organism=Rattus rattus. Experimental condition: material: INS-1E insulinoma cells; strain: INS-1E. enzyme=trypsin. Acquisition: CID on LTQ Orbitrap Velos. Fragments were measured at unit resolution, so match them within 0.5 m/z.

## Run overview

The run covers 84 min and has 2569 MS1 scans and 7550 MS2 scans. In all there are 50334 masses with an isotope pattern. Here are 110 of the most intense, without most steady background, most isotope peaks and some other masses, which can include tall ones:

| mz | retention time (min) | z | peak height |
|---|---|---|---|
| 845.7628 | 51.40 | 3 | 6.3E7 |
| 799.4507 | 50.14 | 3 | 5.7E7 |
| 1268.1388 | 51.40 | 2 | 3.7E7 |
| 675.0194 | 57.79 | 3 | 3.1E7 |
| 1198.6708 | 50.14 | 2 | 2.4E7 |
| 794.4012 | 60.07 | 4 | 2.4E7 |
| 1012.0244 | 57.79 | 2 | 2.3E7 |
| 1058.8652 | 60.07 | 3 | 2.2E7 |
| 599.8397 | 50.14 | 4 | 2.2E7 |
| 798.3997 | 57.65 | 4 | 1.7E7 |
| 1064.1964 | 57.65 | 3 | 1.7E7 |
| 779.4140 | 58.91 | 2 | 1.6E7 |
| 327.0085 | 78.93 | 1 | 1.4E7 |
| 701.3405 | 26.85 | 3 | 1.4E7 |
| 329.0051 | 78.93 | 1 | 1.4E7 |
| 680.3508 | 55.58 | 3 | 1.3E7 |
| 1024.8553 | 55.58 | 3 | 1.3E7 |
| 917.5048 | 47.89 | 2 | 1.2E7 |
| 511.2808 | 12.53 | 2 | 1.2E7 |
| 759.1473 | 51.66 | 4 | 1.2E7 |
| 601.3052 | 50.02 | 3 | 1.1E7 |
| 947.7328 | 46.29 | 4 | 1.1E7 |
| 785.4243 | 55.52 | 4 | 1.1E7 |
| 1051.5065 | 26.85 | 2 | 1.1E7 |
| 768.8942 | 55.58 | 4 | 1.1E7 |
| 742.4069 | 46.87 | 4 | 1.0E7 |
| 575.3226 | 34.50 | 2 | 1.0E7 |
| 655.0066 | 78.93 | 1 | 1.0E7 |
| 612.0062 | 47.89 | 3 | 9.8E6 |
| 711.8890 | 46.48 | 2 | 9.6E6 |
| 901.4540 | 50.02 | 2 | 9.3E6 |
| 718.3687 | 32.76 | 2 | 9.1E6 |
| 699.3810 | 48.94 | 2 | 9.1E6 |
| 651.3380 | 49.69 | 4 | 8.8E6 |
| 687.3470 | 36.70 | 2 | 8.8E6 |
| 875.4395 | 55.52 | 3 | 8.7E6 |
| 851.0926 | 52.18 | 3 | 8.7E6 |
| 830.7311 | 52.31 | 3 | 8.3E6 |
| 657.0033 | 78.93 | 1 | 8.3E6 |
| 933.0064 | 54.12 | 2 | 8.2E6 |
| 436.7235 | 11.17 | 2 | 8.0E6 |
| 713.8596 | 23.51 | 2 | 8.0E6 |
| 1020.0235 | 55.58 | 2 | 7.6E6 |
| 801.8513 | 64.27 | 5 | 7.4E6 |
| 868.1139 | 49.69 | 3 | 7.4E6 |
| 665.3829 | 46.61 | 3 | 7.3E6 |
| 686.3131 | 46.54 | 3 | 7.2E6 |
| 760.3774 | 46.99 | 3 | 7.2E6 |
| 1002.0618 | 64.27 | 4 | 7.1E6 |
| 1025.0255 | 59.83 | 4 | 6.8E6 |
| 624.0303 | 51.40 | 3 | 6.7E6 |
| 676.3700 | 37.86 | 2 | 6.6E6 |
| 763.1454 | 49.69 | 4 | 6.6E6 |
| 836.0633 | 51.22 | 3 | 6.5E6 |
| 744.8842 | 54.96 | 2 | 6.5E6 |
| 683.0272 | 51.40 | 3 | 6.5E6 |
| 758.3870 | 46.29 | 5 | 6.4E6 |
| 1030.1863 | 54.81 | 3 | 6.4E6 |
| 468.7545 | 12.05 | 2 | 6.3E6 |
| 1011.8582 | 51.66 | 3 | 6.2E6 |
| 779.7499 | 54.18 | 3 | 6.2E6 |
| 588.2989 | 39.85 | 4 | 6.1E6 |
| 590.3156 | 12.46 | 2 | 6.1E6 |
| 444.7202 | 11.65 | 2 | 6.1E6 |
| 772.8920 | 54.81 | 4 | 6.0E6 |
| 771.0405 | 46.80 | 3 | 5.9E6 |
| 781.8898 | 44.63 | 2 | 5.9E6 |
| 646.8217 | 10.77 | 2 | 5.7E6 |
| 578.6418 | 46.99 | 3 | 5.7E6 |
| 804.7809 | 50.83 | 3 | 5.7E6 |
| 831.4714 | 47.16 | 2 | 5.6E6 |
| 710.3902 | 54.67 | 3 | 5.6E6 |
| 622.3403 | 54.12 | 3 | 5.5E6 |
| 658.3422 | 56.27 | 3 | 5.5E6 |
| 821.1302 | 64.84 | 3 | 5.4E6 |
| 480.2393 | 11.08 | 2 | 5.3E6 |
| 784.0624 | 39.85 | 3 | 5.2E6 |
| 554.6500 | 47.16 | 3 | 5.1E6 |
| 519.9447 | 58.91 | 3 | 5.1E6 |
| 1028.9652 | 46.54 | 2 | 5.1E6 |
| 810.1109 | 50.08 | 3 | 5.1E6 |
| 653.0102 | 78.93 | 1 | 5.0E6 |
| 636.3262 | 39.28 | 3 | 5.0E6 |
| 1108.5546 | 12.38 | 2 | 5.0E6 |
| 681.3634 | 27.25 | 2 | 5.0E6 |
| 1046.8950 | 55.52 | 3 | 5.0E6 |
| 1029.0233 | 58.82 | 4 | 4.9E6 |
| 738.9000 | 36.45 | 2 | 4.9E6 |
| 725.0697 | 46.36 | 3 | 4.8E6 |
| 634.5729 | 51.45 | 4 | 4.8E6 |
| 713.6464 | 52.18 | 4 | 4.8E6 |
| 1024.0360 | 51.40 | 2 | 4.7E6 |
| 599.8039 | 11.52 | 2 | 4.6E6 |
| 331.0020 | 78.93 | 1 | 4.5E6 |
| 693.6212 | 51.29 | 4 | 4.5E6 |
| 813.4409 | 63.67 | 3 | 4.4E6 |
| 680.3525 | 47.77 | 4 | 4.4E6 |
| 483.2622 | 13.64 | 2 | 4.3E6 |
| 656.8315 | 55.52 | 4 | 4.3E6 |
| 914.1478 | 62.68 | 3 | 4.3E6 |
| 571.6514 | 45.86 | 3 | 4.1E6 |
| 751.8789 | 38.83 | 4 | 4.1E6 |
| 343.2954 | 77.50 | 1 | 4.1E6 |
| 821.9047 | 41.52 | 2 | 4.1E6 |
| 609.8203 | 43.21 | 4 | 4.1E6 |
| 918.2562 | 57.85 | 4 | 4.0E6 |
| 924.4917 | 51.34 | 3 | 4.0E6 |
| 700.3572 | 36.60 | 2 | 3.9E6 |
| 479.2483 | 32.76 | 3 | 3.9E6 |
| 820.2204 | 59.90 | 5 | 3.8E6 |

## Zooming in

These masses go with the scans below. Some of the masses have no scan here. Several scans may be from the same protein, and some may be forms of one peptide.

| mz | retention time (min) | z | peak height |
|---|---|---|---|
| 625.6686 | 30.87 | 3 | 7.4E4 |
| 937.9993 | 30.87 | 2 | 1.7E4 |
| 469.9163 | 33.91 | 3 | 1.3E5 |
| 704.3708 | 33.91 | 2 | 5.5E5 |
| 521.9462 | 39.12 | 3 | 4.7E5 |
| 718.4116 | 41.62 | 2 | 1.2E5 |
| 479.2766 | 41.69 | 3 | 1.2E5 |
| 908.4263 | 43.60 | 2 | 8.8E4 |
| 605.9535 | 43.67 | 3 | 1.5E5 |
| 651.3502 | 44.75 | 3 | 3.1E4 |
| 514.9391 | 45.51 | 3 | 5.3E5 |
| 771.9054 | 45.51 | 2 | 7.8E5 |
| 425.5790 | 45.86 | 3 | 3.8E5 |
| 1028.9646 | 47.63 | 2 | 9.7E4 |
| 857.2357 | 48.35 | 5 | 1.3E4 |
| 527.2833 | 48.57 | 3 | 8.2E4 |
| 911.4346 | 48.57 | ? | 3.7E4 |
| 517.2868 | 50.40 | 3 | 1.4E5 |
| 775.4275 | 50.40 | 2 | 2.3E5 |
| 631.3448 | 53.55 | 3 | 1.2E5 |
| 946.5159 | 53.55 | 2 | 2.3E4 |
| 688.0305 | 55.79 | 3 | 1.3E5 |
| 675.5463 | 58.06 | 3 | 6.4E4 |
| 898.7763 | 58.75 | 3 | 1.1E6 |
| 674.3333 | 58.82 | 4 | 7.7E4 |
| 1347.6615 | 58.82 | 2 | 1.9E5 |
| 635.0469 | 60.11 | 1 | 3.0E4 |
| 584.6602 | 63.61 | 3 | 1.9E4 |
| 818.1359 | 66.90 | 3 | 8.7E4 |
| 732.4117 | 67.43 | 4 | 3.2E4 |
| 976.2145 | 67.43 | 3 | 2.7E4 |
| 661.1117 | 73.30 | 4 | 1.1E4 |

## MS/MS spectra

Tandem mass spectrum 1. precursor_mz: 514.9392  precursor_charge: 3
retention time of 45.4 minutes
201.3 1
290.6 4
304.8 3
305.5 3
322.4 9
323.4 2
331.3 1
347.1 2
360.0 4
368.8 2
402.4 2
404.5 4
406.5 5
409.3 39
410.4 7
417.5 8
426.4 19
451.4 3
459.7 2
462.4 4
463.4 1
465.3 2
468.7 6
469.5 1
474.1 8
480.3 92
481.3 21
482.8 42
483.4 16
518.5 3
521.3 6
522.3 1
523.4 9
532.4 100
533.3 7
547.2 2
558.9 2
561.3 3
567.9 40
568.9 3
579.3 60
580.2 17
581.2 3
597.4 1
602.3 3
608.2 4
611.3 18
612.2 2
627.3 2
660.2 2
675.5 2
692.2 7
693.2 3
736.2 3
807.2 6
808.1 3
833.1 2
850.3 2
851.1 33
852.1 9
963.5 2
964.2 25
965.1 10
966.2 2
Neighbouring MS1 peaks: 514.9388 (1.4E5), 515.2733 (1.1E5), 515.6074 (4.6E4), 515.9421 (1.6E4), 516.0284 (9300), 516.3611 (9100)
Putative peptide: [+304.2054]-TDSQDLVASFR
ID confidence: almost certain, 99%
Assigned peaks:
* 409.3 = y(3)
* 410.4 = y(3) isotope
* 417.5 = b(5)-H2O++
* 426.4 = b(5)++
* 480.3 = y(4)
* 481.3 = y(4) isotope
* 482.8 = b(6)++
* 521.3 = b(2)
* 522.3 = b(2) isotope
* 523.4 = b(7)-H2O++
* 532.4 = b(7)++
* 567.9 = b(8)++
* 579.3 = y(5)
* 608.2 = b(3)
* 611.3 = b(9)++
* 692.2 = y(6)
* 693.2 = y(6) isotope
* 736.2 = b(4)
* 851.1 = b(5)
* 852.1 = b(5) isotope

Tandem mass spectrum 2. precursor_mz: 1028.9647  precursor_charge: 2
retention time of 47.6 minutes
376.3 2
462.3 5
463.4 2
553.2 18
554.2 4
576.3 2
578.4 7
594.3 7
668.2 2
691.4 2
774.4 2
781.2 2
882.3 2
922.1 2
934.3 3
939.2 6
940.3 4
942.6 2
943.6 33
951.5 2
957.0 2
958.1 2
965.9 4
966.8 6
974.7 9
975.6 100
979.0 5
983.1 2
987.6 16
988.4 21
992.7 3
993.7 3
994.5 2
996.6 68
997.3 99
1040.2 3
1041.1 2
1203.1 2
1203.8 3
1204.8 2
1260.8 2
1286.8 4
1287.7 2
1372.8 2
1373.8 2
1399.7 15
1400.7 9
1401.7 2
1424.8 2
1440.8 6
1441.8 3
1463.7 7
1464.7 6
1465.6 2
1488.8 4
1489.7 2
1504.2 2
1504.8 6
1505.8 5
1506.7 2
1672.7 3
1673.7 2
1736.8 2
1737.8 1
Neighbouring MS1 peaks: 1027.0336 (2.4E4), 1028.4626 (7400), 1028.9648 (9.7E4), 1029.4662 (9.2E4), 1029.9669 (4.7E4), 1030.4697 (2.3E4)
Putative peptide: no peptide assigned

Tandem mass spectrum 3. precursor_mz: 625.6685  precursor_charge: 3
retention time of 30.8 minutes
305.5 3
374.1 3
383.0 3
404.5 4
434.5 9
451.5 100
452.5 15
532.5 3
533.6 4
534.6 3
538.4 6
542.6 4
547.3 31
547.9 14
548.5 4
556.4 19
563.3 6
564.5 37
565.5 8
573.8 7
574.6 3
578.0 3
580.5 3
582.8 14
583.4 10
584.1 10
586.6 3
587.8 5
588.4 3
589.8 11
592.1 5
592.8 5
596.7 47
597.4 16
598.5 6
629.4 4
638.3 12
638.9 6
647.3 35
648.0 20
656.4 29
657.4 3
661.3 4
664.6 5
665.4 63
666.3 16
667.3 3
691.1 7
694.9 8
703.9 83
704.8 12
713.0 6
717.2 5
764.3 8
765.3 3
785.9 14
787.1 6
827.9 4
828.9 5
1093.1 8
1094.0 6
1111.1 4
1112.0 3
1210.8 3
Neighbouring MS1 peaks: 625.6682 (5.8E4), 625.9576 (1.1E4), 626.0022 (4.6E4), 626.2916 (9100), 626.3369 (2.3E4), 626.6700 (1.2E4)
Putative peptide: [+304.2054]-EEQM[+15.9949]DGTVTLK[+304.2054]
ID confidence: almost certain, 99%
Assigned peaks:
* 383.0 = y(4)++
* 434.5 = b(1)
* 451.5 = y(1)
* 452.5 = y(1) isotope
* 547.3 = b(7)-H2O++
* 556.4 = b(7)++
* 563.3 = b(2)
* 564.5 = y(2)
* 565.5 = y(2) isotope
* 584.1 = y(8)-H2O++
* 596.7 = b(8)-H2O++
* 647.3 = b(9)-H2O++
* 656.4 = b(9)++
* 665.4 = y(3)
* 666.3 = y(3) isotope
* 703.9 = b(10)-H2O++
* 1210.8 = b(8)

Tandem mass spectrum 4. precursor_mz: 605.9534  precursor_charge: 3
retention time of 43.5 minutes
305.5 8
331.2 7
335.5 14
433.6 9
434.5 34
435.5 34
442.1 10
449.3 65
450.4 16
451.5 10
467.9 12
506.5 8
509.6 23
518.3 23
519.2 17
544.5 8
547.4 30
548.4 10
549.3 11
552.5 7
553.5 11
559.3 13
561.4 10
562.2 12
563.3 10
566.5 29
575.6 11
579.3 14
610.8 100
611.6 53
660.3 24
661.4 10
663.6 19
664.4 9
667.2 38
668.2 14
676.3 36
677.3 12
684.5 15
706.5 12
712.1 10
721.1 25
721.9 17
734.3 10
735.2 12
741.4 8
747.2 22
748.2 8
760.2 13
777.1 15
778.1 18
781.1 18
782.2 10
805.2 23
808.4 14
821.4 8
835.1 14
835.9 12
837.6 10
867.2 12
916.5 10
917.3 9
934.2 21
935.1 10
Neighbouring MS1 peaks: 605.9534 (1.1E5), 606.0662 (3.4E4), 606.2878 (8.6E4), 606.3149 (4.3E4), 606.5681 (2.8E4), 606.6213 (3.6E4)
Putative peptide: [+304.2054]-ELEEETNAFNC[+57.0215]R
ID confidence: almost certain, 99%
Assigned peaks:
* 449.3 = y(3)
* 450.4 = y(3) isotope
* 506.5 = y(8)++
* 518.3 = b(6)++
* 610.8 = b(8)++
* 667.2 = y(5)
* 668.2 = y(5) isotope
* 676.3 = b(3)
* 677.3 = b(3) isotope
* 684.5 = b(9)++
* 741.4 = b(10)++
* 781.1 = y(6)
* 782.2 = y(6) isotope
* 805.2 = b(4)
* 821.4 = b(11)++

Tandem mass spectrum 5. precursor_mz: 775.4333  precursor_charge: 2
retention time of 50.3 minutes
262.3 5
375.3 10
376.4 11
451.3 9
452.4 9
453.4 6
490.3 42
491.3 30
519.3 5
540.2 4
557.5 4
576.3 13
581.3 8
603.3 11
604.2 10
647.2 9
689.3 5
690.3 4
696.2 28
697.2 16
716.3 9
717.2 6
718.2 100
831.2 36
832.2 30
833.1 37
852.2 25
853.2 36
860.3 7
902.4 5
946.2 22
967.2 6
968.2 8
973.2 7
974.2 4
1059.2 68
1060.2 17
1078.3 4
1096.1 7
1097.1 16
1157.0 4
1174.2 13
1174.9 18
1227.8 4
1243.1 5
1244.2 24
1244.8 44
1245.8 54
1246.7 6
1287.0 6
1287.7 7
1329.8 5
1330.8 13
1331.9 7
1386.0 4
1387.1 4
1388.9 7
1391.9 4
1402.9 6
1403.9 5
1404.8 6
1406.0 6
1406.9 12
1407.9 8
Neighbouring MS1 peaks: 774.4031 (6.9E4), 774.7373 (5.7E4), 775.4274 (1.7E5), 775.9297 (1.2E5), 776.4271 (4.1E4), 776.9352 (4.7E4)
Putative peptide: [+304.2054]-ADLIDAAGSSLGR
ID confidence: highly likely, 90%
Assigned peaks:
* 519.3 = y(5)
* 576.3 = a(3) or y(6)
* 647.2 = y(7)
* 689.3 = a(4)
* 718.2 = y(8)
* 833.1 = y(9)
* 946.2 = y(10)
* 1059.2 = y(11)
* 1060.2 = y(11) isotope
* 1174.2 = y(12)

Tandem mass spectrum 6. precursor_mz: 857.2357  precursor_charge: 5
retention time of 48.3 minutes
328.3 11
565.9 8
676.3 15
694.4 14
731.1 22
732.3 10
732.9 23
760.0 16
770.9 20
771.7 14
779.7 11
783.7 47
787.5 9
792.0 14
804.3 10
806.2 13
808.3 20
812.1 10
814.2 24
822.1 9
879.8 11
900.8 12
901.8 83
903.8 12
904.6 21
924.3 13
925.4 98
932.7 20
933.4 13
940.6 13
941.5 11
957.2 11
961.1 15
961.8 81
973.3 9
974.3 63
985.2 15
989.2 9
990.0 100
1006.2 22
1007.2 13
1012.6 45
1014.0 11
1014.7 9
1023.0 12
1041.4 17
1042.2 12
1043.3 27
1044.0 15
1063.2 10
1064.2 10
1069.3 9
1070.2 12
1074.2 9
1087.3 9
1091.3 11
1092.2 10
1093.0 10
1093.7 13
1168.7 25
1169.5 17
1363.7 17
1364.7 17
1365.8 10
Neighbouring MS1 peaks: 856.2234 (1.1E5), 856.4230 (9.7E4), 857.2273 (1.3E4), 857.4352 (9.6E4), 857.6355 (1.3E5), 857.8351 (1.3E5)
Putative peptide: unknown

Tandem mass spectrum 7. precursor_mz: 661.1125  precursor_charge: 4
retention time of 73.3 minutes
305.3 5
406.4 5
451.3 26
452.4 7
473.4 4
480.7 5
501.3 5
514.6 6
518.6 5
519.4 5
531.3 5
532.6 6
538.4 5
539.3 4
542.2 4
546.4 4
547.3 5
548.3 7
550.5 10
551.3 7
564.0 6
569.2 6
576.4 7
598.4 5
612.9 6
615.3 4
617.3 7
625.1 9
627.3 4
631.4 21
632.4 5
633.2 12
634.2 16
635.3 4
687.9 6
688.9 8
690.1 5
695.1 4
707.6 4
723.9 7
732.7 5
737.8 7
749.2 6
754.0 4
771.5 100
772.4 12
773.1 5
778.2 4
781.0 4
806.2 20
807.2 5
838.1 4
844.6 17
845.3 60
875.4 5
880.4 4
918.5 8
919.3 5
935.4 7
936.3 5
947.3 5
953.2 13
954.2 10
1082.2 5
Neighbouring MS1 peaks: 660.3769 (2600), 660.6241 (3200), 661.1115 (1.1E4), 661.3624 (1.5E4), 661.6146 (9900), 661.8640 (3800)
Putative peptide: unidentified

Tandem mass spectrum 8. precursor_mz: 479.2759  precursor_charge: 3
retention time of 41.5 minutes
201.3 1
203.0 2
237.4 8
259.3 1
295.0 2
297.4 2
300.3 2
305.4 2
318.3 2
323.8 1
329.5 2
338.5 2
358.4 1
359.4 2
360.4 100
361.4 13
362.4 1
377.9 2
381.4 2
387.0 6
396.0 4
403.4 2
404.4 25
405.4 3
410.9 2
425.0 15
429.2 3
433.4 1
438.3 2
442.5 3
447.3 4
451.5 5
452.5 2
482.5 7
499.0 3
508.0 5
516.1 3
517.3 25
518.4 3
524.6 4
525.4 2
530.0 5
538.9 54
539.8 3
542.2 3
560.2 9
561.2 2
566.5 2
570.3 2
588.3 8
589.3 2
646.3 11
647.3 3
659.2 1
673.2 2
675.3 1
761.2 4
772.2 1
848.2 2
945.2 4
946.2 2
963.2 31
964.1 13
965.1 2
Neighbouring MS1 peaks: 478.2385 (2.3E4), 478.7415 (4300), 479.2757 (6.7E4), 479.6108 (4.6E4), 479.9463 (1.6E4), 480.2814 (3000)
Putative peptide: [+304.2054]-VIEDSTGVRR
ID confidence: almost certain, 98%
Assigned peaks:
* 404.4 = b(1)
* 405.4 = b(1) isotope
* 425.0 = b(5)++
* 517.3 = b(2)
* 518.4 = b(2) isotope
* 588.3 = y(5)
* 589.3 = y(5) isotope
* 646.3 = b(3)
* 647.3 = b(3) isotope
* 675.3 = y(6)
* 761.2 = b(4)

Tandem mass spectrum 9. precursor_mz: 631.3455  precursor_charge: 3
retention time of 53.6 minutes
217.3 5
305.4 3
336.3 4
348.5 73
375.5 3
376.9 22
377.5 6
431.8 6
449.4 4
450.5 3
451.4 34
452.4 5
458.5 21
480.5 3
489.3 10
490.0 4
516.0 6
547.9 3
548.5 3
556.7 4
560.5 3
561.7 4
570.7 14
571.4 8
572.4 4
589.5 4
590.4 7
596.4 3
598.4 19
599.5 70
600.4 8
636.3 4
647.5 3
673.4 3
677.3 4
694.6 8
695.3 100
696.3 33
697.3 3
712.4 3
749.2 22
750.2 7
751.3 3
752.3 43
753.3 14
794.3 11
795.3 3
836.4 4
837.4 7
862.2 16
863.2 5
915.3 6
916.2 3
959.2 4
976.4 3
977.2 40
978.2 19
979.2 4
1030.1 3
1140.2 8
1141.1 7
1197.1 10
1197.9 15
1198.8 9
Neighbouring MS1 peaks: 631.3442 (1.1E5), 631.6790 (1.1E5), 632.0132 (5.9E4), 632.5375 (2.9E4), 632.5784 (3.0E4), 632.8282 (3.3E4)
Putative peptide: [+304.2054]-SEDILDYGPFK[+304.2054]
ID confidence: almost certain, 99%
Assigned peaks:
* 348.5 = y(3)++
* 376.9 = y(4)++
* 431.8 = b(5)++
* 451.4 = y(1)
* 452.4 = y(1) isotope
* 458.5 = y(5)++
* 489.3 = b(6)++
* 570.7 = b(7)++
* 598.4 = y(2)
* 599.5 = b(8)++
* 636.3 = b(3)
* 695.3 = y(3)
* 696.3 = y(3) isotope
* 749.2 = b(4)
* 750.2 = b(4) isotope
* 752.3 = y(4)
* 753.3 = y(4) isotope
* 862.2 = b(5)
* 863.2 = b(5) isotope
* 915.3 = y(5)
* 916.2 = y(5) isotope
* 977.2 = b(6)
* 978.2 = b(6) isotope
* 1140.2 = b(7)
* 1141.1 = b(7) isotope

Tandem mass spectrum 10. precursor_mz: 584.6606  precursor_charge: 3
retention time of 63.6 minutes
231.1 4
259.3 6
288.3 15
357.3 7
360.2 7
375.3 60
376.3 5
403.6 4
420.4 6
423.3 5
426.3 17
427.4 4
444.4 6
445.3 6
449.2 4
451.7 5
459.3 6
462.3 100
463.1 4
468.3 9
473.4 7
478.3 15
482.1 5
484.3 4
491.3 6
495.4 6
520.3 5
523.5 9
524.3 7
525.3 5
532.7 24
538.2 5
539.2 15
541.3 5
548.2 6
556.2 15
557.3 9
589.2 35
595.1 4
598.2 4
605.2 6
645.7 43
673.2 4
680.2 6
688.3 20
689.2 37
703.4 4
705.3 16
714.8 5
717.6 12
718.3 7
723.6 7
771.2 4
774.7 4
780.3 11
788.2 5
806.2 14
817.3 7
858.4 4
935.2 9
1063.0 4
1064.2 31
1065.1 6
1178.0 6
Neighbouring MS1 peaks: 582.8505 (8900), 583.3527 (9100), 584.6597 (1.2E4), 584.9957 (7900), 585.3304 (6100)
Putative peptide: [+304.2054]-ADTLTEEILSSIR
ID confidence: almost certain, 99%
Assigned peaks:
* 288.3 = y(5)++ or y(2)
* 375.3 = y(3)
* 376.3 = y(3) isotope
* 462.3 = y(4)
* 468.3 = b(6)++
* 491.3 = b(2)
* 532.7 = b(7)++
* 589.2 = b(8)++
* 645.7 = b(9)++
* 688.3 = y(6)
* 689.2 = b(10)++ or y(12)++
* 705.3 = b(4)
* 780.3 = b(12)-H2O++
* 788.2 = b(5)-H2O
* 806.2 = b(5)
* 817.3 = y(7)
* 935.2 = b(6)
* 1064.2 = b(7)
* 1065.1 = b(7) isotope

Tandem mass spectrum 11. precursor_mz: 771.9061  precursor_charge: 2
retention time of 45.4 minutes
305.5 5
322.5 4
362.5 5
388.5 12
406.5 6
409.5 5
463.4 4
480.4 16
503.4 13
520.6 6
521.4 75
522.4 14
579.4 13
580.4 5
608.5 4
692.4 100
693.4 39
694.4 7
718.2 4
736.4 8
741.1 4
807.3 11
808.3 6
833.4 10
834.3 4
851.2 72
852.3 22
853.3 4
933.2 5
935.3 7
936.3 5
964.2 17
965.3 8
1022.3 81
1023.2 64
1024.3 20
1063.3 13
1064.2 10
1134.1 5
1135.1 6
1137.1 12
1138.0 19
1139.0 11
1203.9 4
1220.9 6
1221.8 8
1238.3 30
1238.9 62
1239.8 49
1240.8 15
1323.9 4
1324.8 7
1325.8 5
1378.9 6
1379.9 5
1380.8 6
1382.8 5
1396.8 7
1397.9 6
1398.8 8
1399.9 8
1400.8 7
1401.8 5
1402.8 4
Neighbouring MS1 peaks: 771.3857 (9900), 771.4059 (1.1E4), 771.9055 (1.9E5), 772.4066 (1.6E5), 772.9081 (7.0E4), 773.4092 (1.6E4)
The same neutral mass as scan 1, at another charge and at about the same time. Shared peaks include scan 1's b(2), b(4), b(5), y(4), y(5) and y(6).
Putative peptide: [+304.2054]-TDSQDLVASFR
ID confidence: almost certain, 99%
Assigned peaks:
* 480.4 = y(4)
* 521.4 = b(2)
* 522.4 = b(2) isotope
* 579.4 = y(5)
* 692.4 = y(6)
* 693.4 = y(6) isotope
* 718.2 = b(4)-H2O
* 736.4 = b(4)
* 807.3 = y(7)
* 808.3 = y(7) isotope
* 833.4 = b(5)-H2O
* 851.2 = b(5)
* 852.3 = b(5) isotope
* 935.3 = y(8)
* 964.2 = b(6)
* 965.3 = b(6) isotope
* 1022.3 = y(9)
* 1023.2 = y(9) isotope
* 1063.3 = b(7)
* 1064.2 = b(7) isotope
* 1137.1 = y(10)

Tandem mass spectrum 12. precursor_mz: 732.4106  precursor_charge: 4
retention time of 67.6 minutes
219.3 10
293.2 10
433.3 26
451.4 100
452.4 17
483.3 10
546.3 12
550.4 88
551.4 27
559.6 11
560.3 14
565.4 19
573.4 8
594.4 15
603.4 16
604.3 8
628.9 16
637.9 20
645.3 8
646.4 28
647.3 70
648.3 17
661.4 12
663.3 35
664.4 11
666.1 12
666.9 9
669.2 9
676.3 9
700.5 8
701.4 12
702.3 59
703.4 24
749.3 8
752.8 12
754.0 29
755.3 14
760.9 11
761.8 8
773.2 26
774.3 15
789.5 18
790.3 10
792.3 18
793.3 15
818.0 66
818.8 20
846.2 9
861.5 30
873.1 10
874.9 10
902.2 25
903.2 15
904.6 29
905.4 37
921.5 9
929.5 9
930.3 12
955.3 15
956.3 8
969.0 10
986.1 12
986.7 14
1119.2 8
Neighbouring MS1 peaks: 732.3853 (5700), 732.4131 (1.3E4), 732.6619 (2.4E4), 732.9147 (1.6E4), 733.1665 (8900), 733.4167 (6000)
Putative peptide: [+304.2054]-QLGVAESESSGAPIDLLYELVK[+304.2054]
ID confidence: almost certain, 99%
Assigned peaks:
* 433.3 = b(1) or y(1)-H2O
* 451.4 = y(1)
* 452.4 = y(1) isotope
* 546.3 = b(2)
* 550.4 = y(2)
* 551.4 = y(2) isotope
* 603.4 = b(3) or b(9)++
* 645.3 = y(3)-H2O
* 663.3 = y(3)
* 664.4 = y(3) isotope
* 702.3 = b(4)
* 703.4 = b(4) isotope
* 754.0 = y(10)++
* 773.2 = b(5)
* 774.3 = b(5) isotope
* 789.5 = y(11)++
* 792.3 = y(4)
* 818.0 = y(12)++
* 861.5 = y(13)++
* 902.2 = b(6)
* 903.2 = b(6) isotope
* 905.4 = y(14)++
* 955.3 = y(5)
* 956.3 = y(5) isotope
* 986.7 = b(17)++

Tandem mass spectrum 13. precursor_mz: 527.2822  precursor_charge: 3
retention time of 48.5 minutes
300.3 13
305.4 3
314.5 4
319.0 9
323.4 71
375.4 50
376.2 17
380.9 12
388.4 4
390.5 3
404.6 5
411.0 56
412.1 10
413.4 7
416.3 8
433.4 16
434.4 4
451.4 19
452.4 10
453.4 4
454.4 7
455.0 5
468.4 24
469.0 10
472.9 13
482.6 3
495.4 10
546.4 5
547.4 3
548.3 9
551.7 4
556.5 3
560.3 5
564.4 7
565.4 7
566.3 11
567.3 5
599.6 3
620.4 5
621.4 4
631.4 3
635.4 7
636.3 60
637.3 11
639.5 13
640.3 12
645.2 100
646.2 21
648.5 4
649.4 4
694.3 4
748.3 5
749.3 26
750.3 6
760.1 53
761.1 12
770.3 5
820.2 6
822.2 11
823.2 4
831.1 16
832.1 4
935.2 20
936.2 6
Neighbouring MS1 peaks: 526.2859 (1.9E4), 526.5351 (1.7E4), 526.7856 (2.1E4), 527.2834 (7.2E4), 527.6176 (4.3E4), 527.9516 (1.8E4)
Putative peptide: [+304.2054]-AFILADPDGSNR
ID confidence: almost certain, 99%
Assigned peaks:
* 323.4 = y(6)++
* 375.4 = b(4)++
* 380.9 = y(7)++
* 411.0 = b(5)++
* 433.4 = y(4)
* 434.4 = y(4) isotope
* 468.4 = b(6)++
* 472.9 = y(9)++
* 548.3 = y(5)
* 636.3 = b(3)
* 637.3 = b(3) isotope
* 645.2 = y(6)
* 749.3 = b(4)
* 750.3 = b(4) isotope
* 760.1 = y(7)
* 761.1 = y(7) isotope

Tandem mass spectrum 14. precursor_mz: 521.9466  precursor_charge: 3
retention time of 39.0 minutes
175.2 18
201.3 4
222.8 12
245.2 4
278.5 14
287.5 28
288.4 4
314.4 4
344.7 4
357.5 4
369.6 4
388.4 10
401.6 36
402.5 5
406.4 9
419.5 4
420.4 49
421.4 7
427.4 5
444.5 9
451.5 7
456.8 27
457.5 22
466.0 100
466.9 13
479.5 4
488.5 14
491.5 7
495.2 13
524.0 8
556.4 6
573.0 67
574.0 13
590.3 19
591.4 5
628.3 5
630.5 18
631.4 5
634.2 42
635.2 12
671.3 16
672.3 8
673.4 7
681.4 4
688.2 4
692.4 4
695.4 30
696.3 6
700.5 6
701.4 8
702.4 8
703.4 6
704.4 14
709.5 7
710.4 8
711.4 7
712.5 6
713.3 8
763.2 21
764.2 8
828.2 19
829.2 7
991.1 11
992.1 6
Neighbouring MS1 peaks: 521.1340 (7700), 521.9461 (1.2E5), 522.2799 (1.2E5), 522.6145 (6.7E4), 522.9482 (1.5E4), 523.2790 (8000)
Putative peptide: [+304.2054]-DVDELDEIRR
ID confidence: almost certain, 99%
Assigned peaks:
* 175.2 = y(1)
* 222.8 = y(3)++
* 344.7 = y(5)++
* 401.6 = y(6)++
* 420.4 = b(1)
* 421.4 = b(1) isotope
* 456.8 = y(7)-H2O++
* 466.0 = y(7)++
* 573.0 = y(9)++ or y(4)
* 634.2 = b(3)
* 635.2 = b(3) isotope
* 671.3 = y(5)-NH3
* 672.3 = y(5)-NH3 isotope
* 688.2 = y(5)
* 695.4 = b(9)++
* 763.2 = b(4)
* 764.2 = b(4) isotope

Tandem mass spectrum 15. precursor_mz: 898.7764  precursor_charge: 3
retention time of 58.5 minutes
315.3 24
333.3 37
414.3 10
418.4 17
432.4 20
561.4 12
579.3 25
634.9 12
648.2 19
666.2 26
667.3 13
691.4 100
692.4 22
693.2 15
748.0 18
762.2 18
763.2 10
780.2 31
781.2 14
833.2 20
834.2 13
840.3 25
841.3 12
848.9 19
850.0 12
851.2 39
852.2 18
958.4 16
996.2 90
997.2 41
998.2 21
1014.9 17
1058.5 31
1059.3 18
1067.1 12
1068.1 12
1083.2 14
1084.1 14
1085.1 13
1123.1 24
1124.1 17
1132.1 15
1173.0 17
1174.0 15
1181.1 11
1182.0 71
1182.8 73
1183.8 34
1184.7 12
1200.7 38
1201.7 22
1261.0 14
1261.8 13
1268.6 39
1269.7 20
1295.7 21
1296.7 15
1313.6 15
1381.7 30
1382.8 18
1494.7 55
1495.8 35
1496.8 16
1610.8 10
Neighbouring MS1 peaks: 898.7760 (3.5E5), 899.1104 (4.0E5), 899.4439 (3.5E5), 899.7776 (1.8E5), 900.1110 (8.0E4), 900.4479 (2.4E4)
Putative peptide: [+304.2054]-LC[+57.0215]DFGVSGQLIDSM[+15.9949]ANSFVGTR
ID confidence: almost certain, 99%
Assigned peaks:
* 333.3 = y(3)
* 418.4 = b(1)
* 432.4 = y(4)
* 579.3 = y(5)
* 648.2 = y(6)-H2O or y(12)-H2O++
* 666.2 = y(6)
* 667.3 = y(6) isotope
* 691.4 = b(10)++
* 748.0 = b(11)++
* 762.2 = y(7)-H2O
* 763.2 = y(7)-H2O isotope
* 780.2 = y(7)
* 781.2 = y(7) isotope
* 840.3 = b(4)
* 841.3 = b(4) isotope
* 848.9 = b(13)++
* 851.2 = y(8)
* 852.2 = y(8) isotope
* 958.4 = b(15)++
* 1014.9 = b(16)++
* 1058.5 = b(17)++
* 1123.1 = b(18)-H2O++
* 1132.1 = b(18)++
* 1182.0 = b(19)++
* 1200.7 = y(11)
* 1201.7 = y(11) isotope
* 1261.0 = b(21)++
* 1268.6 = b(9)
* 1269.7 = b(9) isotope
* 1313.6 = y(12)
* 1381.7 = b(10)
* 1382.8 = b(10) isotope
* 1494.7 = b(11)
* 1495.8 = b(11) isotope

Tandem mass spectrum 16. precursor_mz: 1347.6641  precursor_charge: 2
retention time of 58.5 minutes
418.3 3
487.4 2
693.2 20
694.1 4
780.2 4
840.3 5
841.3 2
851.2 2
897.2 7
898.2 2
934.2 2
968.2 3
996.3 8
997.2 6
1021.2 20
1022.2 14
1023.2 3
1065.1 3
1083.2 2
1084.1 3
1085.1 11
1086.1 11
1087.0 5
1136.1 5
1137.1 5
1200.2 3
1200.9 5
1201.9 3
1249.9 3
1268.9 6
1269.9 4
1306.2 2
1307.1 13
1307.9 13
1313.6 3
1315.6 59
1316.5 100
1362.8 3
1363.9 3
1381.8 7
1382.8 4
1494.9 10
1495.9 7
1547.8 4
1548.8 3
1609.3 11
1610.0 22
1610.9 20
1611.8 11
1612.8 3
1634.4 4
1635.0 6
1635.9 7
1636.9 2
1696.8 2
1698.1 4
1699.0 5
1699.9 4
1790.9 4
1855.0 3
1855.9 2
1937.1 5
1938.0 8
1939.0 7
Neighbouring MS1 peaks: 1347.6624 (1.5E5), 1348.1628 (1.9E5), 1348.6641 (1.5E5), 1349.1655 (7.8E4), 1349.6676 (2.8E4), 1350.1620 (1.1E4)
The same neutral mass as scan 15, in a different charge state and at about the same time. The peaks in common include scan 15's b(1), b(4), b(11), y(7), y(8) and y(12).
Putative peptide: [+304.2054]-LC[+57.0215]DFGVSGQLIDSM[+15.9949]ANSFVGTR
ID confidence: almost certain, 99%
Assigned peaks:
* 418.3 = b(1)
* 693.2 = b(3)
* 694.1 = b(3) isotope
* 780.2 = y(7)
* 840.3 = b(4)
* 841.3 = b(4) isotope
* 851.2 = y(8)
* 897.2 = b(5)
* 898.2 = b(5) isotope
* 968.2 = a(6)
* 996.3 = b(6)
* 997.2 = b(6) isotope
* 1085.1 = y(10)
* 1313.6 = y(12)
* 1494.9 = b(11)
* 1495.9 = b(11) isotope
* 1610.0 = b(12)
* 1610.9 = b(12) isotope
* 1696.8 = b(13)
* 1855.0 = y(18)
* 1855.9 = y(18) isotope

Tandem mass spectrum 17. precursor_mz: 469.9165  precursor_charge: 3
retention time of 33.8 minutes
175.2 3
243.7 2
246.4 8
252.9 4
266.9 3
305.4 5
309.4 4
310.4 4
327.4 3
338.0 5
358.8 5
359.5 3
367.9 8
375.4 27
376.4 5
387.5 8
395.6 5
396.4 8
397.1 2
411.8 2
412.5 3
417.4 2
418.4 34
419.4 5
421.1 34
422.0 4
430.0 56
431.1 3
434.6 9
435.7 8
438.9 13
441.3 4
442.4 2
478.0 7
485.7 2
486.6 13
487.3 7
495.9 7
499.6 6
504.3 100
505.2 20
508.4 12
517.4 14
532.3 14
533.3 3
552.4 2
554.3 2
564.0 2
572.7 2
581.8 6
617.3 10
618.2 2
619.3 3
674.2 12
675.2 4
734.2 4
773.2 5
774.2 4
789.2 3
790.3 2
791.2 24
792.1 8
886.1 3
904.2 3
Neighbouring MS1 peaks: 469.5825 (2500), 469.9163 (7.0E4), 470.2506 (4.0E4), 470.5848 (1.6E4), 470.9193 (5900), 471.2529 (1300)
Putative peptide: [+304.2054]-LNSDGLEEAR
ID confidence: almost certain, 99%
Assigned peaks:
* 175.2 = y(1)
* 375.4 = y(3)
* 376.4 = y(3) isotope
* 387.5 = b(5)-H2O++
* 396.4 = b(5)++
* 418.4 = b(1)
* 419.4 = b(1) isotope
* 430.0 = y(8)-H2O++
* 438.9 = y(8)++
* 495.9 = y(9)++
* 504.3 = y(4)
* 505.2 = y(4) isotope
* 508.4 = b(7)-H2O++
* 517.4 = b(7)++
* 532.3 = b(2)
* 533.3 = b(2) isotope
* 617.3 = y(5) or b(9)++
* 619.3 = b(3)
* 674.2 = y(6)
* 675.2 = y(6) isotope

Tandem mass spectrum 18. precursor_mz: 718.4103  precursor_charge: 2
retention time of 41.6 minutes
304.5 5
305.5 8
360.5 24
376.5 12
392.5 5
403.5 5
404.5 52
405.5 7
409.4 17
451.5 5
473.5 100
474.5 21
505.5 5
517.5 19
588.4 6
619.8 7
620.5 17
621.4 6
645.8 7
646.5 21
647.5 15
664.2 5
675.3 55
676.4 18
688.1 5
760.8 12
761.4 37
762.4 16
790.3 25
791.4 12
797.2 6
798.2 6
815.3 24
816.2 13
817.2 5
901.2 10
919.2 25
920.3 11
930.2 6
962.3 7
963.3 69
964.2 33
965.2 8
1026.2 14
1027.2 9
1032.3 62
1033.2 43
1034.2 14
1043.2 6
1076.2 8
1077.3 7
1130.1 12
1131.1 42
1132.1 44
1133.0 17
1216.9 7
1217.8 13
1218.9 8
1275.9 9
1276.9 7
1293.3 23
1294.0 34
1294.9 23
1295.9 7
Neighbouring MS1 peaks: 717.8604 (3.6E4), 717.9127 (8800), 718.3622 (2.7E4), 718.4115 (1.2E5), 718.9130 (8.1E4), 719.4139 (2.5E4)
The same neutral mass as scan 8, at another charge and at about the same time. The peaks in common include scan 8's b(1), b(2), b(3), b(4), y(5) and y(6).
Putative peptide: [+304.2054]-VIEDSTGVRR
ID confidence: highly likely, 95%
Assigned peaks:
* 404.5 = b(1)
* 405.5 = b(1) isotope
* 517.5 = b(2)
* 588.4 = y(5)
* 646.5 = b(3)
* 675.3 = y(6)
* 676.4 = y(6) isotope
* 761.4 = b(4)
* 762.4 = b(4) isotope
* 790.3 = y(7)
* 791.4 = y(7) isotope
* 919.2 = y(8)
* 920.3 = y(8) isotope
* 1032.3 = y(9)
* 1033.2 = y(9) isotope

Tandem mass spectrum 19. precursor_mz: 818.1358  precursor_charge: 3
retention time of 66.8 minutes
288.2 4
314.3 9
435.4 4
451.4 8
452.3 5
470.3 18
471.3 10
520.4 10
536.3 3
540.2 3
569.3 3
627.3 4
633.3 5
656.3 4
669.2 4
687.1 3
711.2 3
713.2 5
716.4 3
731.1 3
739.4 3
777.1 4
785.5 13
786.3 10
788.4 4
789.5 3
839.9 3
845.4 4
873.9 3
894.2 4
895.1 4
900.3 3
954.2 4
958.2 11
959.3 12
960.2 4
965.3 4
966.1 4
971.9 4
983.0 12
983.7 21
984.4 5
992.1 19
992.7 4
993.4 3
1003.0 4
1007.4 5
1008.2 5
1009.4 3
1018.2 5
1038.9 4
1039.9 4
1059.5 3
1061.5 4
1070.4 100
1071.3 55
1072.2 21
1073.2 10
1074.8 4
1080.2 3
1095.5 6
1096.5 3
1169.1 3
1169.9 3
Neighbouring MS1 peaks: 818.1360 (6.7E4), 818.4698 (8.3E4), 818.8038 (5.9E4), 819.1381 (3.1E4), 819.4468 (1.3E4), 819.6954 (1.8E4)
Putative peptide: [+304.2054]-LQELGLLPLLTDEGSVRPTP
ID confidence: almost certain, 99%
Assigned peaks:
* 314.3 = y(3)
* 470.3 = y(4)
* 569.3 = y(5)
* 656.3 = y(6)
* 713.2 = y(7)
* 788.4 = b(4)
* 845.4 = b(5)
* 958.2 = b(6)
* 983.0 = b(16)-H2O++
* 992.1 = b(16)++
* 1018.2 = y(19)++
* 1070.4 = b(17)++
* 1169.1 = b(19)++

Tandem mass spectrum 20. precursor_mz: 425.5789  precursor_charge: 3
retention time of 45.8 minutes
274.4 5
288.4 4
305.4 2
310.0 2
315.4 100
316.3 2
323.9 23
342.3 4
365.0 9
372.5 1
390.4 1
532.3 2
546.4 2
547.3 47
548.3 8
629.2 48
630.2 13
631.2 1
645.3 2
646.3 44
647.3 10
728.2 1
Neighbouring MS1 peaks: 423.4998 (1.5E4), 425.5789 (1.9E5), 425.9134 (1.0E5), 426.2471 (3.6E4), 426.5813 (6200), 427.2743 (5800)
Putative peptide: [+304.2054]-LEVPEDLR
ID confidence: about even, 50%
Alternatives: [+304.2054]-LEVPEDIR [about even, 50%]
Assigned peaks for the leading candidate:
* 288.4 = y(2)
* 315.4 = y(5)++
* 323.9 = b(3)++
* 365.0 = y(6)++
* 532.3 = y(4)
* 547.3 = b(2)
* 548.3 = b(2) isotope
* 629.2 = y(5)
* 630.2 = y(5) isotope
* 646.3 = b(3)
* 647.3 = b(3) isotope

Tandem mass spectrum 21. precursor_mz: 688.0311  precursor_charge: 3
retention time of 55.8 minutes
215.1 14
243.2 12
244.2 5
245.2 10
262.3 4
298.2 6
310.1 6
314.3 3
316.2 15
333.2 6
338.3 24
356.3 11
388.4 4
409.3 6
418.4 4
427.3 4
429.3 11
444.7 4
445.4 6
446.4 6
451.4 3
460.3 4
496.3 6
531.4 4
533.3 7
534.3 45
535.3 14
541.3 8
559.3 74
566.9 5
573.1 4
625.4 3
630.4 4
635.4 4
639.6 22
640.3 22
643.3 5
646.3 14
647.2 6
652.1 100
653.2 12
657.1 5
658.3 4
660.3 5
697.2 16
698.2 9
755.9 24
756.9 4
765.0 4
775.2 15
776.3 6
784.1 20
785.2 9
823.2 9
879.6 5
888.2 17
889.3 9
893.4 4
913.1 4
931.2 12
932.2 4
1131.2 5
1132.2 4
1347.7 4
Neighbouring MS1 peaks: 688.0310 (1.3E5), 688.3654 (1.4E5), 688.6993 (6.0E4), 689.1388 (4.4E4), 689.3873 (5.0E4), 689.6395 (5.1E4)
Putative peptide: [+304.2054]-EVIEIDQFSYPVYR
ID confidence: almost certain, 99%
Assigned peaks:
* 338.3 = y(2)
* 533.3 = b(2)
* 534.3 = y(4)
* 535.3 = y(4) isotope
* 639.6 = b(8)++
* 646.3 = b(3)
* 647.2 = b(3) isotope
* 697.2 = y(5)
* 698.2 = y(5) isotope
* 755.9 = b(10)-H2O++
* 775.2 = b(4)
* 776.3 = b(4) isotope
* 784.1 = y(6)
* 785.2 = y(6) isotope
* 888.2 = b(5)
* 889.3 = b(5) isotope
* 931.2 = y(7)
* 932.2 = y(7) isotope

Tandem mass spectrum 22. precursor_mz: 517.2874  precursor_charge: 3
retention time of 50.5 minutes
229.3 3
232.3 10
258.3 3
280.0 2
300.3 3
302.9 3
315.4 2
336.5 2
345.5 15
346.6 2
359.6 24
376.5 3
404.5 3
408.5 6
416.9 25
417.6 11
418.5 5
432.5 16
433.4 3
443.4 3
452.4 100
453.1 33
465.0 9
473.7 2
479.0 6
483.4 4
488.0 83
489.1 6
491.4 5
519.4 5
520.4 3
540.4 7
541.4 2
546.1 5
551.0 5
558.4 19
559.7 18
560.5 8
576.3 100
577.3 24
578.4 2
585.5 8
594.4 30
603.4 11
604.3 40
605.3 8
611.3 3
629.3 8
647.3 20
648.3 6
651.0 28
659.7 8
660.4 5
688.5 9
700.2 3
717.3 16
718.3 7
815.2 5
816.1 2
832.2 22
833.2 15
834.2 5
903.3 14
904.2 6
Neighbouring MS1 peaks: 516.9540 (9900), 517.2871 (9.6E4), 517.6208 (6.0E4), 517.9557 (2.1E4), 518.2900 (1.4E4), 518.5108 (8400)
Putative peptide: [+304.2054]-ADLIDAAGSSLGR
ID confidence: almost certain, 99%
Assigned peaks:
* 232.3 = y(2)
* 359.6 = y(8)++
* 417.6 = y(9)++
* 432.5 = y(4)
* 433.4 = y(4) isotope
* 452.4 = b(6)++
* 473.7 = y(10)++
* 488.0 = b(7)++
* 491.4 = b(2)
* 519.4 = y(5)
* 559.7 = b(9)++
* 576.3 = y(6) or a(3)
* 594.4 = b(10)-H2O++
* 603.4 = b(10)++
* 604.3 = b(3)
* 605.3 = b(3) isotope
* 647.3 = y(7)
* 648.3 = y(7) isotope
* 651.0 = b(11)-H2O++
* 659.7 = b(11)++
* 688.5 = b(12)++
* 717.3 = b(4)
* 832.2 = b(5)
* 833.2 = b(5) isotope

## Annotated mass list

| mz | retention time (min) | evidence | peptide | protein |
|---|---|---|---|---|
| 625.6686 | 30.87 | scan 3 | [+304.2054]-EEQM[+15.9949]DGTVTLK[+304.2054] | Ddb1 |
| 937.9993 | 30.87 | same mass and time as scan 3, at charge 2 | [+304.2054]-EEQM[+15.9949]DGTVTLK[+304.2054] | Ddb1 |
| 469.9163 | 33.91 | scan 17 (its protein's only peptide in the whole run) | [+304.2054]-LNSDGLEEAR | Bpgm (rests on one peptide) |
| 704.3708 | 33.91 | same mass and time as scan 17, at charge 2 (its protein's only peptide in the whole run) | [+304.2054]-LNSDGLEEAR | Bpgm (rests on one peptide) |
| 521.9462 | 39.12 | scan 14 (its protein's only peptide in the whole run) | [+304.2054]-DVDELDEIRR | Tceal9 (rests on one peptide) |
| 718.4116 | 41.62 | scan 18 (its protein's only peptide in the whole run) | [+304.2054]-VIEDSTGVRR | Fndc3b (rests on one peptide) |
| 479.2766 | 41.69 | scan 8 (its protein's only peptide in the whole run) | [+304.2054]-VIEDSTGVRR | Fndc3b (rests on one peptide) |
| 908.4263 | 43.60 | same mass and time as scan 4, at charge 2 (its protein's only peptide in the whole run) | [+304.2054]-ELEEETNAFNC[+57.0215]R | Septin8 (rests on one peptide) |
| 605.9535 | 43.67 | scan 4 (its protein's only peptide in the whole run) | [+304.2054]-ELEEETNAFNC[+57.0215]R | Septin8 (rests on one peptide) |
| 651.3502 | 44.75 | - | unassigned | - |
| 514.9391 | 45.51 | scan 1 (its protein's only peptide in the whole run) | [+304.2054]-TDSQDLVASFR | Rbbp5 (rests on one peptide) |
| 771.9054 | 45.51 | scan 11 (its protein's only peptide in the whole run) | [+304.2054]-TDSQDLVASFR | Rbbp5 (rests on one peptide) |
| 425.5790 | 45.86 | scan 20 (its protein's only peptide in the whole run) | [+304.2054]-LEVPEDLR (I or L uncertain) | Fmr1 (rests on one peptide) |
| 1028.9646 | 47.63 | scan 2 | unassigned | - |
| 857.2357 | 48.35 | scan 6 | unassigned | - |
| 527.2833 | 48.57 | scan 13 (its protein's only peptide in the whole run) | [+304.2054]-AFILADPDGSNR | Asah2 (rests on one peptide) |
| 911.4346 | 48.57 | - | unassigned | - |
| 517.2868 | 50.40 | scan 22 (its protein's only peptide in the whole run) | [+304.2054]-ADLIDAAGSSLGR | Hectd4 (rests on one peptide) |
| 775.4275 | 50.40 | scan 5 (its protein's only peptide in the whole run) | [+304.2054]-ADLIDAAGSSLGR | Hectd4 (rests on one peptide) |
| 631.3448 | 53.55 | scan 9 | [+304.2054]-SEDILDYGPFK[+304.2054] | Rpn1 |
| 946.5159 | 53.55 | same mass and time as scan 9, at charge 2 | [+304.2054]-SEDILDYGPFK[+304.2054] | Rpn1 |
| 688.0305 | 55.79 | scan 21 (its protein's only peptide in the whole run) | [+304.2054]-EVIEIDQFSYPVYR | Rcbtb1 (rests on one peptide) |
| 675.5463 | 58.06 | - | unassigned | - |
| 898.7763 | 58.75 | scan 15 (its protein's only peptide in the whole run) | [+304.2054]-LC[+57.0215]DFGVSGQLIDSM[+15.9949]ANSFVGTR | Map2k1 (or a close relative) (rests on one peptide) |
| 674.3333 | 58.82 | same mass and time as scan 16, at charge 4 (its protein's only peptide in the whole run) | [+304.2054]-LC[+57.0215]DFGVSGQLIDSM[+15.9949]ANSFVGTR | Map2k1 (or a close relative) (rests on one peptide) |
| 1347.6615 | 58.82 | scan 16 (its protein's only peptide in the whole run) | [+304.2054]-LC[+57.0215]DFGVSGQLIDSM[+15.9949]ANSFVGTR | Map2k1 (or a close relative) (rests on one peptide) |
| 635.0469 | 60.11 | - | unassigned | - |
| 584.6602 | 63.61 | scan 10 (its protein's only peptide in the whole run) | [+304.2054]-ADTLTEEILSSIR | Crybg3 (rests on one peptide) |
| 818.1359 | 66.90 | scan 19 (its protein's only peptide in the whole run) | [+304.2054]-LQELGLLPLLTDEGSVRPTP | Smug1 (rests on one peptide) |
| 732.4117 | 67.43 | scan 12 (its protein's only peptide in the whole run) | [+304.2054]-QLGVAESESSGAPIDLLYELVK[+304.2054] | Wiz (rests on one peptide) |
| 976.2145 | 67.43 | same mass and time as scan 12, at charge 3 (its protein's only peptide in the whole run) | [+304.2054]-QLGVAESESSGAPIDLLYELVK[+304.2054] | Wiz (rests on one peptide) |
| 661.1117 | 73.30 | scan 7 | unassigned | - |